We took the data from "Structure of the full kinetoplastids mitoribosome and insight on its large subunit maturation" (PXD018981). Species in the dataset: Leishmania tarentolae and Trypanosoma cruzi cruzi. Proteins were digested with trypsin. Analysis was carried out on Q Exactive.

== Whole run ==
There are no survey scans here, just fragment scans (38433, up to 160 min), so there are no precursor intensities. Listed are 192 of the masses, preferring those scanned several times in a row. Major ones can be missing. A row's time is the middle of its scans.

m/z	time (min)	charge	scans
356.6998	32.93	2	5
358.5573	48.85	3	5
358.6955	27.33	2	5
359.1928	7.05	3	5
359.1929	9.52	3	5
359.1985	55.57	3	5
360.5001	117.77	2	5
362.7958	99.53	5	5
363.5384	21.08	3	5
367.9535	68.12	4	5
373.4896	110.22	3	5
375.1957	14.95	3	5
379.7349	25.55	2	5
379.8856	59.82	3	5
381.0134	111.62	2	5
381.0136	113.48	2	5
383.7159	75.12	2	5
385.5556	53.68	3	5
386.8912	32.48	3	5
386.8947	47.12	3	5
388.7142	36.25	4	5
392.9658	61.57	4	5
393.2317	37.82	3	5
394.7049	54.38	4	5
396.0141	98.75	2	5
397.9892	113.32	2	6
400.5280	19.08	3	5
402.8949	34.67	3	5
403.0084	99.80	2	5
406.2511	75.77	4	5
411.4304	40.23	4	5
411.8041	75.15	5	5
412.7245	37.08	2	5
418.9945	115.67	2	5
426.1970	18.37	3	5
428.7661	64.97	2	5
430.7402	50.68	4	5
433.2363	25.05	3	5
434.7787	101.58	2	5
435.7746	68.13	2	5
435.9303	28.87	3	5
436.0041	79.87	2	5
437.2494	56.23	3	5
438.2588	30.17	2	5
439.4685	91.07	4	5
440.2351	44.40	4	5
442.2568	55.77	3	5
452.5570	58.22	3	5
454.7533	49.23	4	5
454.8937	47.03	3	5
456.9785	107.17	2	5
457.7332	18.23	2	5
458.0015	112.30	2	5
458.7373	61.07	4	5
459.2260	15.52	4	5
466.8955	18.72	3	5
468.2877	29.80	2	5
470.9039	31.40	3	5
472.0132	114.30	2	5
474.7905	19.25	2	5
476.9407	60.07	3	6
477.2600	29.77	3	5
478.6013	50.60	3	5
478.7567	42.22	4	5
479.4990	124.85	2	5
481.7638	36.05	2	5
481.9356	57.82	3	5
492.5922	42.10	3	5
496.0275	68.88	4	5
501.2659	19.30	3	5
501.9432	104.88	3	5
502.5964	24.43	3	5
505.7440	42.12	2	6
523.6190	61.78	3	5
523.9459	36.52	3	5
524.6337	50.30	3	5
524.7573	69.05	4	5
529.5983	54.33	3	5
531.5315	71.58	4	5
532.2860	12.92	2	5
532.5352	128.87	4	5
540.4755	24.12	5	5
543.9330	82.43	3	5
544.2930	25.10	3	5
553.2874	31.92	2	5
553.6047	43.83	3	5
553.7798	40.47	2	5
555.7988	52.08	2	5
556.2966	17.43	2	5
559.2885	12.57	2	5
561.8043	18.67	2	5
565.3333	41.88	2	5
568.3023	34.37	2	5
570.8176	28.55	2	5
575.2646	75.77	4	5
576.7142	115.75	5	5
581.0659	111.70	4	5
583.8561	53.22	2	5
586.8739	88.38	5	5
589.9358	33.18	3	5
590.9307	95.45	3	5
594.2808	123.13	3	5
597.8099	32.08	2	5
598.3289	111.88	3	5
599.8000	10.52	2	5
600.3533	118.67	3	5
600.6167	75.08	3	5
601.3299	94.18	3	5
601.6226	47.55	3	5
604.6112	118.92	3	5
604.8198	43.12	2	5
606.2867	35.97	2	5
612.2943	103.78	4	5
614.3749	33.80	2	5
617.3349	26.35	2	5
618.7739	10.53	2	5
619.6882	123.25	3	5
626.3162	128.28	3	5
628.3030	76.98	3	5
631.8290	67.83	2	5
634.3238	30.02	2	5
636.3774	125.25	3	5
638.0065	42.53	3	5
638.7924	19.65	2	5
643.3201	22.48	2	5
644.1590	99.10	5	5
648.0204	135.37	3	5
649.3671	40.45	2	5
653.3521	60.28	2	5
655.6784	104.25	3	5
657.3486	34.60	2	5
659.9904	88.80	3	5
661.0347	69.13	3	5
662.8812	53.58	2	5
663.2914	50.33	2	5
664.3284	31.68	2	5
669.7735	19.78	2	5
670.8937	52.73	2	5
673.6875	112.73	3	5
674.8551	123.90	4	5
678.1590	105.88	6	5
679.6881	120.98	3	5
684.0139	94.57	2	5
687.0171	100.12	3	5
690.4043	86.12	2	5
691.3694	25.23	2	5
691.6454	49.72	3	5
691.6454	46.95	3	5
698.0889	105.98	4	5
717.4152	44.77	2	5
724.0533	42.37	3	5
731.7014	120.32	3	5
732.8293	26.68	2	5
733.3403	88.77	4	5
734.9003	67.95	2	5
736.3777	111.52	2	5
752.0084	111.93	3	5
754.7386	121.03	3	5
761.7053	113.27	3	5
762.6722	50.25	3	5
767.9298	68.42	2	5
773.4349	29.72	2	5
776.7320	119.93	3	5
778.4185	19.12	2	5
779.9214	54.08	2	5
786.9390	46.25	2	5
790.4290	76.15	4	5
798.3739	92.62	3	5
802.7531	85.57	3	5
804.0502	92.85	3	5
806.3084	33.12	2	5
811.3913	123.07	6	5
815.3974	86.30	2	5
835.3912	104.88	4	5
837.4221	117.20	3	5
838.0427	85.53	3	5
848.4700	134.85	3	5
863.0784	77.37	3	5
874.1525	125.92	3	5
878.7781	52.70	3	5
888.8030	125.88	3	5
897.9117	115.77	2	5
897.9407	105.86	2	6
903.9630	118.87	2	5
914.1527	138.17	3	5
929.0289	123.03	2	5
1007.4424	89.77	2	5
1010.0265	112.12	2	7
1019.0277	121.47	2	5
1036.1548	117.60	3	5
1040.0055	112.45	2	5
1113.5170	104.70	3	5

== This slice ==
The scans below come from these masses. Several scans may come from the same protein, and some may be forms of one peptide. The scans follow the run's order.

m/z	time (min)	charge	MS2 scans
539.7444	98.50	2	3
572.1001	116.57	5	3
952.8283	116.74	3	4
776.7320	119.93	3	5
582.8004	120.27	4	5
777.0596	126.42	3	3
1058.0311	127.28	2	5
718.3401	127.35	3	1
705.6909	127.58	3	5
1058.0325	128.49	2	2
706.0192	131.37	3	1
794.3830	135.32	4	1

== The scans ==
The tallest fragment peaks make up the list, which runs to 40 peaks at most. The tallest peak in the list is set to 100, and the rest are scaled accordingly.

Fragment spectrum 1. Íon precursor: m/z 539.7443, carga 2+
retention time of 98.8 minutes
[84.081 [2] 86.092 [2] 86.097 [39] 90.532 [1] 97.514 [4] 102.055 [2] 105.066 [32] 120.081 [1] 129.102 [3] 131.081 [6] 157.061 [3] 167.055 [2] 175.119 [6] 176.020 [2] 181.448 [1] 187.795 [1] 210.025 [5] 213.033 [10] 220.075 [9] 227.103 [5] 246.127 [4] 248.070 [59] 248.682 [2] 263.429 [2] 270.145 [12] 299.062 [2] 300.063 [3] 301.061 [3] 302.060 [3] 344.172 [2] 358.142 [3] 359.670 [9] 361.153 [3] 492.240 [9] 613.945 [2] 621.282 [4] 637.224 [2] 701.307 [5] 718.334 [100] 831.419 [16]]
Identified fragments: 718.334 -> y5; 248.070 -> b2; 86.097 -> imm. L/I; 831.419 -> y6; 359.670 -> y5^2; 492.240 -> y3; 220.075 -> a2; 175.119 -> y1; 227.103 -> int PE; 701.307 -> y5-NH3; 621.282 -> y4; 358.142 -> int PEM; 361.153 -> b3; 344.172 -> y2-NH3; 102.055 -> imm. E
Suggested sequence: SC[Carbamidomethyl]IPEMWR
Chance of being right: 0.99

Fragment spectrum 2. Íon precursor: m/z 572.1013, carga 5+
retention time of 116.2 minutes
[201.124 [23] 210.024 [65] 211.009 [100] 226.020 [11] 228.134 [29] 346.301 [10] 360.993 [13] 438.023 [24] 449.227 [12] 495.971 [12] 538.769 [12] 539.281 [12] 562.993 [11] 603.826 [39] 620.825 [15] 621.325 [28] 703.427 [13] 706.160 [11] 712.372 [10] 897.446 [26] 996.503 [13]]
Identified fragments: 603.826 -> y10^2; 897.446 -> y7; 201.124 -> b2; 996.503 -> y8; 449.227 -> y7^2; 538.769 -> b10^2
Suggested sequence: SIAEKGRYGNFQAEVPLVHYSSYLK
Chance of being right: 0.60
Lower-ranked matches: other (0.40)

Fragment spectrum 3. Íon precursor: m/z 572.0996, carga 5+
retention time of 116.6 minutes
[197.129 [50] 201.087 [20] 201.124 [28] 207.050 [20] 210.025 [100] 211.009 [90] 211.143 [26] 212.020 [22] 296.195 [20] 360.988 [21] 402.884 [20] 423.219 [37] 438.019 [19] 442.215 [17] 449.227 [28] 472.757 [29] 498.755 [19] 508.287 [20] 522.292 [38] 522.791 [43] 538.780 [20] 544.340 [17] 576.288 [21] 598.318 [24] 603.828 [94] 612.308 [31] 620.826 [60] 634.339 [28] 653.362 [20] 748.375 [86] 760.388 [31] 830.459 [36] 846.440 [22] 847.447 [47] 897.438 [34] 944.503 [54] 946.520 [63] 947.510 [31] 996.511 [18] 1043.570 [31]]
Identified fragments: 603.828 -> y10^2; 944.503 -> b9-H2O; 897.438 -> y7; 612.308 -> b11^2; 760.388 -> y6; 472.757 -> b9-H2O^2; 449.227 -> y7^2; 201.124 -> b2; 402.884 -> y10^3; 538.780 -> b10^2; 653.362 -> y11^2; 498.755 -> y8^2; 996.511 -> y8
Suggested sequence: SIAEKGRYGNFQAEVPLVHYSSYLK
Chance of being right: 0.90

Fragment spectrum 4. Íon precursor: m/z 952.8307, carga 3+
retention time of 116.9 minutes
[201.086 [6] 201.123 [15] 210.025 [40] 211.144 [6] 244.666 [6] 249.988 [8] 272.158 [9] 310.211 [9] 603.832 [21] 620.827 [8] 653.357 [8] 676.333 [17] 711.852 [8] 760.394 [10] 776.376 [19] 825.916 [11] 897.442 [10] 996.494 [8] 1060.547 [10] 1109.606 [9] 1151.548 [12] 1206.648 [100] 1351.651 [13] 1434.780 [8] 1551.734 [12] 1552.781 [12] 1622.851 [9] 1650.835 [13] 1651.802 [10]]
The same neutral mass as scan 3, in a different charge state and at about the same time. Shared peaks include that scan's b2, y6, y7, y10^2 and y11^2.
Identified fragments: 1206.648 -> y10; 603.832 -> y10^2; 776.376 -> b14^2; 676.333 -> b12^2; 201.123 -> b2; 1351.651 -> b12; 1650.835 -> b15; 1551.734 -> b14; 825.916 -> b15^2; 897.442 -> y7; 760.394 -> y6; 272.158 -> b3; 1109.606 -> y9; 310.211 -> int VPL; 1434.780 -> y12; 711.852 -> b13^2; 653.357 -> y11^2; 201.086 -> int AE; 211.144 -> int PL
Suggested sequence: SIAEKGRYGNFQAEVPLVHYSSYLK
Chance of being right: 0.90

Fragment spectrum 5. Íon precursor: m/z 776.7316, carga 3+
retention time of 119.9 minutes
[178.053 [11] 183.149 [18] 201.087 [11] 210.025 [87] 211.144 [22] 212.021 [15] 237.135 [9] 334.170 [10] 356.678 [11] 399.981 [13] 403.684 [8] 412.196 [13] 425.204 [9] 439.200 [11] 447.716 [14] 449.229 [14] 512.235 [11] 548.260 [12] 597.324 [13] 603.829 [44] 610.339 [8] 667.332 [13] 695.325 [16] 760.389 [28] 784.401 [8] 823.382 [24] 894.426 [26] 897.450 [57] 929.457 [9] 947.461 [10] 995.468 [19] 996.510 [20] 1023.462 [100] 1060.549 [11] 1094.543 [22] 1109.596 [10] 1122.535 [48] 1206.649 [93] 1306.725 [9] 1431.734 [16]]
Relative to scan 3, the neutral mass is about 528.29 Da lighter. The peaks in common include that scan's y6, y7, y7^2, y8 and y10^2.
Identified fragments: 1023.462 -> b9; 1206.649 -> y10; 897.450 -> y7; 1122.535 -> b10; 603.829 -> y10^2; 760.389 -> y6; 894.426 -> b8; 823.382 -> b7; 211.144 -> int PL; 1094.543 -> a10; 996.510 -> y8; 995.468 -> a9; 183.149 -> int PL-CO; 1431.734 -> b13; 695.325 -> b6; 449.229 -> y7^2; 447.716 -> b8^2; 667.332 -> a6; 412.196 -> b7^2; 597.324 -> y5; 548.260 -> b5; 439.200 -> b8-NH3^2; 512.235 -> b9^2; 201.087 -> int AE; 1109.596 -> y9; 237.135 -> int VH; 403.684 -> b7-NH3^2
Suggested sequence: GRYGNFQAEVPLVHYSSYLK
Chance of being right: 0.99

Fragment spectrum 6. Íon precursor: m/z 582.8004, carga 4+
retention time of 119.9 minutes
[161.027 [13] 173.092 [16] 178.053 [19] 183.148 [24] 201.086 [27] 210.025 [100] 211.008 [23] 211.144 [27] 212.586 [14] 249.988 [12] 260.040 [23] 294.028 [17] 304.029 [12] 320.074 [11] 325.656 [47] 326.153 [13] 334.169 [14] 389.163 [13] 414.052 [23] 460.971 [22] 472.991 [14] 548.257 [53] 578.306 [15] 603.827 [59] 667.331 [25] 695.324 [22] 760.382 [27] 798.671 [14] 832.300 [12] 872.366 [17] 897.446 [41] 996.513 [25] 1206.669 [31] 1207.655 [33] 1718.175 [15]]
Same neutral mass as scan 5, in a different charge state and at about the same time. Shared peaks include that scan's b5, b6, y6, y7, y8 and y10^2.
Identified fragments: 603.827 -> y10^2; 548.257 -> b5; 897.446 -> y7; 760.382 -> y6; 996.513 -> y8; 667.331 -> a6; 695.324 -> b6
Suggested sequence: GRYGNFQAEVPLVHYSSYLK
Chance of being right: 0.90

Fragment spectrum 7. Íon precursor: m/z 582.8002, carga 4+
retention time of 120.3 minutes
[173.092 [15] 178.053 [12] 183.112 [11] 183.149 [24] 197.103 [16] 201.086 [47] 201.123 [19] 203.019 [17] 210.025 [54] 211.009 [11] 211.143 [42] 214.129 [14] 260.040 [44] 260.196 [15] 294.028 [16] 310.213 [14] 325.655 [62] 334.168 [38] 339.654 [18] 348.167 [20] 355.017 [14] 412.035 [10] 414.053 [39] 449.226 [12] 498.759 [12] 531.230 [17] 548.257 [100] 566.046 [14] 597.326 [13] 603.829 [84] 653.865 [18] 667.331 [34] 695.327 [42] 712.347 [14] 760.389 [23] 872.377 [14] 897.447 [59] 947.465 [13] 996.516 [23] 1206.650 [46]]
The same precursor as scan 6 and at about the same time. Shared peaks include that scan's b5, b6, y6, y7, y8 and y10^2.
Identified fragments: 548.257 -> b5; 603.829 -> y10^2; 897.447 -> y7; 201.086 -> int AE; 1206.650 -> y10; 695.327 -> b6; 211.143 -> int PL; 667.331 -> a6; 183.149 -> int PL-CO; 996.516 -> y8; 760.389 -> y6; 348.167 -> b6^2; 339.654 -> b6-NH3^2; 531.230 -> b5-NH3; 197.103 -> b2-NH3; 173.092 -> int AE-CO; 260.196 -> y2; 310.213 -> int VPL; 214.129 -> b2; 597.326 -> y5; 449.226 -> y7^2; 498.759 -> y8^2
Suggested sequence: GRYGNFQAEVPLVHYSSYLK
Chance of being right: 0.90

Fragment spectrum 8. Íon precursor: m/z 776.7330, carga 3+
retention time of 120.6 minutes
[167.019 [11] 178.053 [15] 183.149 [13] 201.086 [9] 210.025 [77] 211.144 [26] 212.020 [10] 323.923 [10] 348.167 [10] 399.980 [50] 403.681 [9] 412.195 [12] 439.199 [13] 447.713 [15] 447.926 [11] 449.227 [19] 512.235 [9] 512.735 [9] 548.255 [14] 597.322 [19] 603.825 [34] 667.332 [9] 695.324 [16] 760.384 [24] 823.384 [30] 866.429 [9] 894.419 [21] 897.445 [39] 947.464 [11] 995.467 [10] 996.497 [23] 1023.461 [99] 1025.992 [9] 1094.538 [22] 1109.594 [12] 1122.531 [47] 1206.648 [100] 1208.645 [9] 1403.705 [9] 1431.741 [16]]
Same precursor as scan 5. The peaks in common include scan 5's b13, y5, y6, y7, y7^2, y9, y10 and y10^2.
Identified fragments: 1206.648 -> y10; 1023.461 -> b9; 1122.531 -> b10; 897.445 -> y7; 603.825 -> y10^2; 823.384 -> b7; 211.144 -> int PL; 760.384 -> y6; 1094.538 -> a10; 894.419 -> b8; 449.227 -> y7^2; 597.322 -> y5; 1431.741 -> b13; 695.324 -> b6; 447.713 -> b8^2; 548.255 -> b5; 439.199 -> b8-NH3^2; 183.149 -> int PL-CO; 1109.594 -> y9; 412.195 -> b7^2; 995.467 -> a9; 348.167 -> b6^2; 866.429 -> b15^2; 512.735 -> b9^2 isotope; 1025.992 -> b18-H2O^2; 201.086 -> int AE; 512.235 -> b9^2; 667.332 -> a6; 403.681 -> b7-NH3^2
Suggested sequence: GRYGNFQAEVPLVHYSSYLK
Chance of being right: 0.99

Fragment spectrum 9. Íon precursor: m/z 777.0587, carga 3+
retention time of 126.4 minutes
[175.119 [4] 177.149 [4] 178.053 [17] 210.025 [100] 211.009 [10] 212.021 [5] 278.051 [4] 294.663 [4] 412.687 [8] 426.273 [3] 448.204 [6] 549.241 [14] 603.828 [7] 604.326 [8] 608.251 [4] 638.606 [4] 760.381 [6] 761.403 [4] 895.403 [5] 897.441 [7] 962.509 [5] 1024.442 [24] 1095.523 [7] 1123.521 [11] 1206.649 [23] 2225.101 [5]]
Compared with scan 8, the neutral mass is about 0.98 Da heavier. Recurring here: that scan's y6, y7, y10 and y10^2. Moved by the same mass, divided by the ion's charge: that scan's b5 to 549.241, b7^2 to 412.687, b8 to 895.403, b8^2 to 448.204, b9 to 1024.442.
Identified fragments: 1024.442 -> b9; 1206.649 -> y10; 549.241 -> b5; 1123.521 -> b10; 604.326 -> y10^2 isotope; 412.687 -> b7^2; 897.441 -> y7; 603.828 -> y10^2; 1095.523 -> a10; 760.381 -> y6; 448.204 -> b8^2; 895.403 -> b8
Suggested sequence: GRYGN[Deamidated]FQAEVPLVHYSSYLK
Chance of being right: 0.85
Lower-ranked matches: other (0.15)

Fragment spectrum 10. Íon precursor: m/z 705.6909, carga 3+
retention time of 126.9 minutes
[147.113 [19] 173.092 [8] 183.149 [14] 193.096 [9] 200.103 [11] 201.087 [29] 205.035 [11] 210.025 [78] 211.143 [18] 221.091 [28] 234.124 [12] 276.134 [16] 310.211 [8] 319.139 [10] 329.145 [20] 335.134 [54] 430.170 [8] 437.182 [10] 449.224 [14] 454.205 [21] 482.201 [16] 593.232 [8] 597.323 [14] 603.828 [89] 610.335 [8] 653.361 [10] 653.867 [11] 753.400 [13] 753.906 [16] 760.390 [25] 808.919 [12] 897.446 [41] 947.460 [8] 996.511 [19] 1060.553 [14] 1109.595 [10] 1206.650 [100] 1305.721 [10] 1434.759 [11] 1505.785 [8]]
Compared with scan 7, this peptide measures about 213.12 Da lighter. Recurring here: scan 7's y5, y6, y7, y7^2, y8, y10 and y10^2. Shifted by that mass: that scan's b5 to 335.134 (b3 here), b6 to 482.201 (b4 here).
Identified fragments: 1206.650 -> y10; 603.828 -> y10^2; 335.134 -> b3; 897.446 -> y7; 201.087 -> int AE; 221.091 -> b2; 760.390 -> y6; 454.205 -> a4; 329.145 -> int QAE; 996.511 -> y8; 147.113 -> y1; 211.143 -> int PL; 276.134 -> int FQ; 753.906 -> y13^2 isotope; 482.201 -> b4; 183.149 -> int PL-CO; 449.224 -> y7^2; 597.323 -> y5; 753.400 -> y13^2; 808.919 -> y14-NH3^2; 653.867 -> y11^2 isotope; 200.103 -> int QA; 1434.759 -> y12; 1305.721 -> y11; 319.139 -> int GNF; 1109.595 -> y9; 653.361 -> y11^2; 193.096 -> a2; 593.232 -> b5-NH3; 310.211 -> int VPL; 1505.785 -> y13; 173.092 -> int AE-CO; 610.335 -> int PLVHY
Suggested sequence: YGNFQAEVPLVHYSSYLK
Chance of being right: 0.99

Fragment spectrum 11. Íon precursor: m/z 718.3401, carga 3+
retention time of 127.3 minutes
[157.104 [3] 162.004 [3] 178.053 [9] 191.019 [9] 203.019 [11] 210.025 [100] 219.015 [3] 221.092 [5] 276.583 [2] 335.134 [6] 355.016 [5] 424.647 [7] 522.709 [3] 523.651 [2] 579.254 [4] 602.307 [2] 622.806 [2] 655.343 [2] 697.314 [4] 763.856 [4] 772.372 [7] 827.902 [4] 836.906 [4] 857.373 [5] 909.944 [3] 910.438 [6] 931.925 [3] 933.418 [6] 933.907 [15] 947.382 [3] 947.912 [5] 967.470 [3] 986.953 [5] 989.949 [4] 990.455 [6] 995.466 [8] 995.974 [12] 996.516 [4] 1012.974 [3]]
Identified fragments: 995.974 -> y17^2 isotope; 995.466 -> y17^2; 772.372 -> y13^2; 910.438 -> y15^2 isotope; 335.134 -> b3; 221.092 -> b2; 986.953 -> y17-NH3^2; 857.373 -> b15-NH3^2; 996.516 -> y8; 827.902 -> y14-NH3^2; 763.856 -> y13-NH3^2; 697.314 -> b12^2; 909.944 -> y15^2
Suggested sequence: YGNFQAEVPLVHYSSYLK with a calcium ion in place of two protons (+37.947 Da); the site is not settled
Chance of being right: 0.40
Lower-ranked matches: other (0.60)

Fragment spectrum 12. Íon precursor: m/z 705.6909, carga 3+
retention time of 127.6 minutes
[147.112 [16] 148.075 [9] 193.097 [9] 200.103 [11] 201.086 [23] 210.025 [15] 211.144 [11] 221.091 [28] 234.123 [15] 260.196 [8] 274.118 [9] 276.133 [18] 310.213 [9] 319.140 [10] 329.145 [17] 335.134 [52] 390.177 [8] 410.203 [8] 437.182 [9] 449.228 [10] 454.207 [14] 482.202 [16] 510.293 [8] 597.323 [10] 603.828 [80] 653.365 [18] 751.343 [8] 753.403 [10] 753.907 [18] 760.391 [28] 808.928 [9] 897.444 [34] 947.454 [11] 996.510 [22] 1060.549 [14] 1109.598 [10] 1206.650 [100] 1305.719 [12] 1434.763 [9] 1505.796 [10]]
The same precursor as scan 10. Shared peaks include scan 10's y9, y10, y10^2, y11, y11^2, y12, y13 and y13^2.
Identified fragments: 1206.650 -> y10; 603.828 -> y10^2; 335.134 -> b3; 897.444 -> y7; 221.091 -> b2; 760.391 -> y6; 201.086 -> int AE; 996.510 -> y8; 276.133 -> int FQ; 653.365 -> y11^2; 329.145 -> int QAE; 482.202 -> b4; 147.112 -> y1; 454.207 -> a4; 1305.719 -> y11; 211.144 -> int PL; 200.103 -> int QA; 1505.796 -> y13; 753.403 -> y13^2; 449.228 -> y7^2; 1109.598 -> y9; 597.323 -> y5; 319.140 -> int GNF; 1434.763 -> y12; 193.097 -> a2; 310.213 -> int VPL; 260.196 -> y2; 510.293 -> y4; 390.177 -> int NFQ
Suggested sequence: YGNFQAEVPLVHYSSYLK
Chance of being right: 0.99

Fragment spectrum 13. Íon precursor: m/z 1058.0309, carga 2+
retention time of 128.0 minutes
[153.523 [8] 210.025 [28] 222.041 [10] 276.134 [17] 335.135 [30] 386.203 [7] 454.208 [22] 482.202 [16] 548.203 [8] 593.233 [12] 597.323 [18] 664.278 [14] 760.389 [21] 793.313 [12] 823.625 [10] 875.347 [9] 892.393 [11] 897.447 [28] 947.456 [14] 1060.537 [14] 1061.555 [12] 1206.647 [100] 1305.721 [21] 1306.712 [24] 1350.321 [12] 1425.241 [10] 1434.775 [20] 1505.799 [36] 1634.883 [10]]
Same neutral mass as scan 10, in a different charge state. The peaks in common include that scan's b4, y5, y6, y7, y10, y11, y12 and y13.
Identified fragments: 1206.647 -> y10; 1505.799 -> y13; 335.135 -> b3; 897.447 -> y7; 454.208 -> a4; 1305.721 -> y11; 760.389 -> y6; 1434.775 -> y12; 597.323 -> y5; 276.134 -> int FQ; 482.202 -> b4; 664.278 -> b6-NH3; 593.233 -> b5-NH3; 793.313 -> b7-NH3; 892.393 -> b8-NH3
Suggested sequence: YGNFQAEVPLVHYSSYLK
Chance of being right: 0.99

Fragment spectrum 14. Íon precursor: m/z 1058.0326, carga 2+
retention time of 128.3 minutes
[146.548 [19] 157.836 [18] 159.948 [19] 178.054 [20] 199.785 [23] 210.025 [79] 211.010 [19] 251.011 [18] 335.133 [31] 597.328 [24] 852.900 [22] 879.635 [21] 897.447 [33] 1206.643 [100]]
The same neutral mass as scan 10, at another charge. The peaks in common include that scan's b3, y5, y7 and y10.
Identified fragments: 1206.643 -> y10; 897.447 -> y7; 335.133 -> b3; 597.328 -> y5
Suggested sequence: YGNFQAEVPLVHYSSYLK
Chance of being right: 0.60
Lower-ranked matches: other (0.40)

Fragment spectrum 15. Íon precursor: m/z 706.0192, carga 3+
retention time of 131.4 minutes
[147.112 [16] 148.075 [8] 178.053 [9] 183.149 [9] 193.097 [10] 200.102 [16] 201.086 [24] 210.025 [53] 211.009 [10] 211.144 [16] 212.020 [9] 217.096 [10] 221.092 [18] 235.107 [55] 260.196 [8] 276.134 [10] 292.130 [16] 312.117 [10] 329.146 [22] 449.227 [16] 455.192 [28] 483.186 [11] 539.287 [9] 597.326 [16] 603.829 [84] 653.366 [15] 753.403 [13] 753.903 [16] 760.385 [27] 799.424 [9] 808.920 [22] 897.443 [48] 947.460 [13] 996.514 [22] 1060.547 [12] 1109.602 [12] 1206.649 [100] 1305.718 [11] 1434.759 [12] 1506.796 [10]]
Against scan 10, the neutral mass is about 0.98 Da heavier. Shared peaks include scan 10's y8, y9, y10, y10^2, y11, y11^2, y12 and y13^2. Shifted by that mass: scan 10's b4 to 483.186.
Identified fragments: 1206.649 -> y10; 603.829 -> y10^2; 897.443 -> y7; 455.192 -> a4; 760.385 -> y6; 201.086 -> int AE; 329.146 -> int QAE; 996.514 -> y8; 808.920 -> y14-NH3^2; 221.092 -> b2; 147.112 -> y1; 753.903 -> y13^2 isotope; 200.102 -> int QA; 597.326 -> y5; 211.144 -> int PL; 449.227 -> y7^2; 653.366 -> y11^2; 753.403 -> y13^2; 1434.759 -> y12; 1109.602 -> y9; 483.186 -> b4; 1305.718 -> y11; 193.097 -> a2; 276.134 -> int FQ; 183.149 -> int PL-CO; 260.196 -> y2
Suggested sequence: YGN[Deamidated]FQAEVPLVHYSSYLK
Chance of being right: 0.95

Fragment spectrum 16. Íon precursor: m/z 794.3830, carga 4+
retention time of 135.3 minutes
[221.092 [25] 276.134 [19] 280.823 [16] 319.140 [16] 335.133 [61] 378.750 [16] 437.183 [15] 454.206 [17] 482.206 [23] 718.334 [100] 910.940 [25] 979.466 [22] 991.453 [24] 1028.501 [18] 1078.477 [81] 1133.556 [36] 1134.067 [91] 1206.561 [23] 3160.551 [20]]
Relative to scan 10, this peptide measures about 1059.45 Da heavier. The peaks in common include scan 10's b2, b3 and b4. Shifted by that mass, divided by the ion's charge: scan 10's y1 to 1206.561 (y9 here), y10^2 to 1133.556 (y18^2 here).
Identified fragments: 718.334 -> y5; 1134.067 -> y18^2 isotope; 1078.477 -> y8; 335.133 -> b3; 1133.556 -> y18^2; 221.092 -> b2; 991.453 -> y7; 482.206 -> b4; 1206.561 -> y9; 276.134 -> int FQ; 1028.501 -> y16^2; 454.206 -> a4; 319.140 -> int GNF
Suggested sequence: YGNFQAEVPLVHYSSYLKSC[Carbamidomethyl]IPEMWR
Chance of being right: 0.90

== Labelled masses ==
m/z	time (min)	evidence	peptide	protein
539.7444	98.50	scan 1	SC[Carbamidomethyl]IPEMWR	oxoglutarate dehydrogenase (succinyl-transferring) (A0A2V2WJP5)
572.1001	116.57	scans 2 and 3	SIAEKGRYGNFQAEVPLVHYSSYLK	oxoglutarate dehydrogenase (succinyl-transferring) (A0A2V2WJP5)
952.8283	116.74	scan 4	SIAEKGRYGNFQAEVPLVHYSSYLK	oxoglutarate dehydrogenase (succinyl-transferring) (A0A2V2WJP5)
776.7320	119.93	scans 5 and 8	GRYGNFQAEVPLVHYSSYLK	oxoglutarate dehydrogenase (succinyl-transferring) (A0A2V2WJP5)
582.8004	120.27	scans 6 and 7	GRYGNFQAEVPLVHYSSYLK	oxoglutarate dehydrogenase (succinyl-transferring) (A0A2V2WJP5)
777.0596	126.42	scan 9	GRYGN[Deamidated]FQAEVPLVHYSSYLK	oxoglutarate dehydrogenase (succinyl-transferring) (A0A2V2WJP5)
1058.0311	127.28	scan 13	YGNFQAEVPLVHYSSYLK	oxoglutarate dehydrogenase (succinyl-transferring) (A0A2V2WJP5)
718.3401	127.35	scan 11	YGNFQAEVPLVHYSSYLK + a calcium ion in place of two protons (+37.947 Da) (site open) (only a guess)	oxoglutarate dehydrogenase (succinyl-transferring) (A0A2V2WJP5), if the peptide is right
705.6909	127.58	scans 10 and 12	YGNFQAEVPLVHYSSYLK	oxoglutarate dehydrogenase (succinyl-transferring) (A0A2V2WJP5)
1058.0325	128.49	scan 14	YGNFQAEVPLVHYSSYLK (uncertain)	oxoglutarate dehydrogenase (succinyl-transferring) (A0A2V2WJP5), if the peptide is right
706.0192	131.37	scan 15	YGN[Deamidated]FQAEVPLVHYSSYLK	oxoglutarate dehydrogenase (succinyl-transferring) (A0A2V2WJP5)
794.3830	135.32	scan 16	YGNFQAEVPLVHYSSYLKSC[Carbamidomethyl]IPEMWR	oxoglutarate dehydrogenase (succinyl-transferring) (A0A2V2WJP5)

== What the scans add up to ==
- Scans 1, 3, 4, 5, 6, 7, 8, 9, 10, 12, 13, 15 and 16: 5 peptides of oxoglutarate dehydrogenase (succinyl-transferring) (C3747_85g203, A0A2V2WJP5, Trypanosoma cruzi). These scans cover residues 562-594 of its 1006 residues. Scans 2, 11 and 14 may belong here too.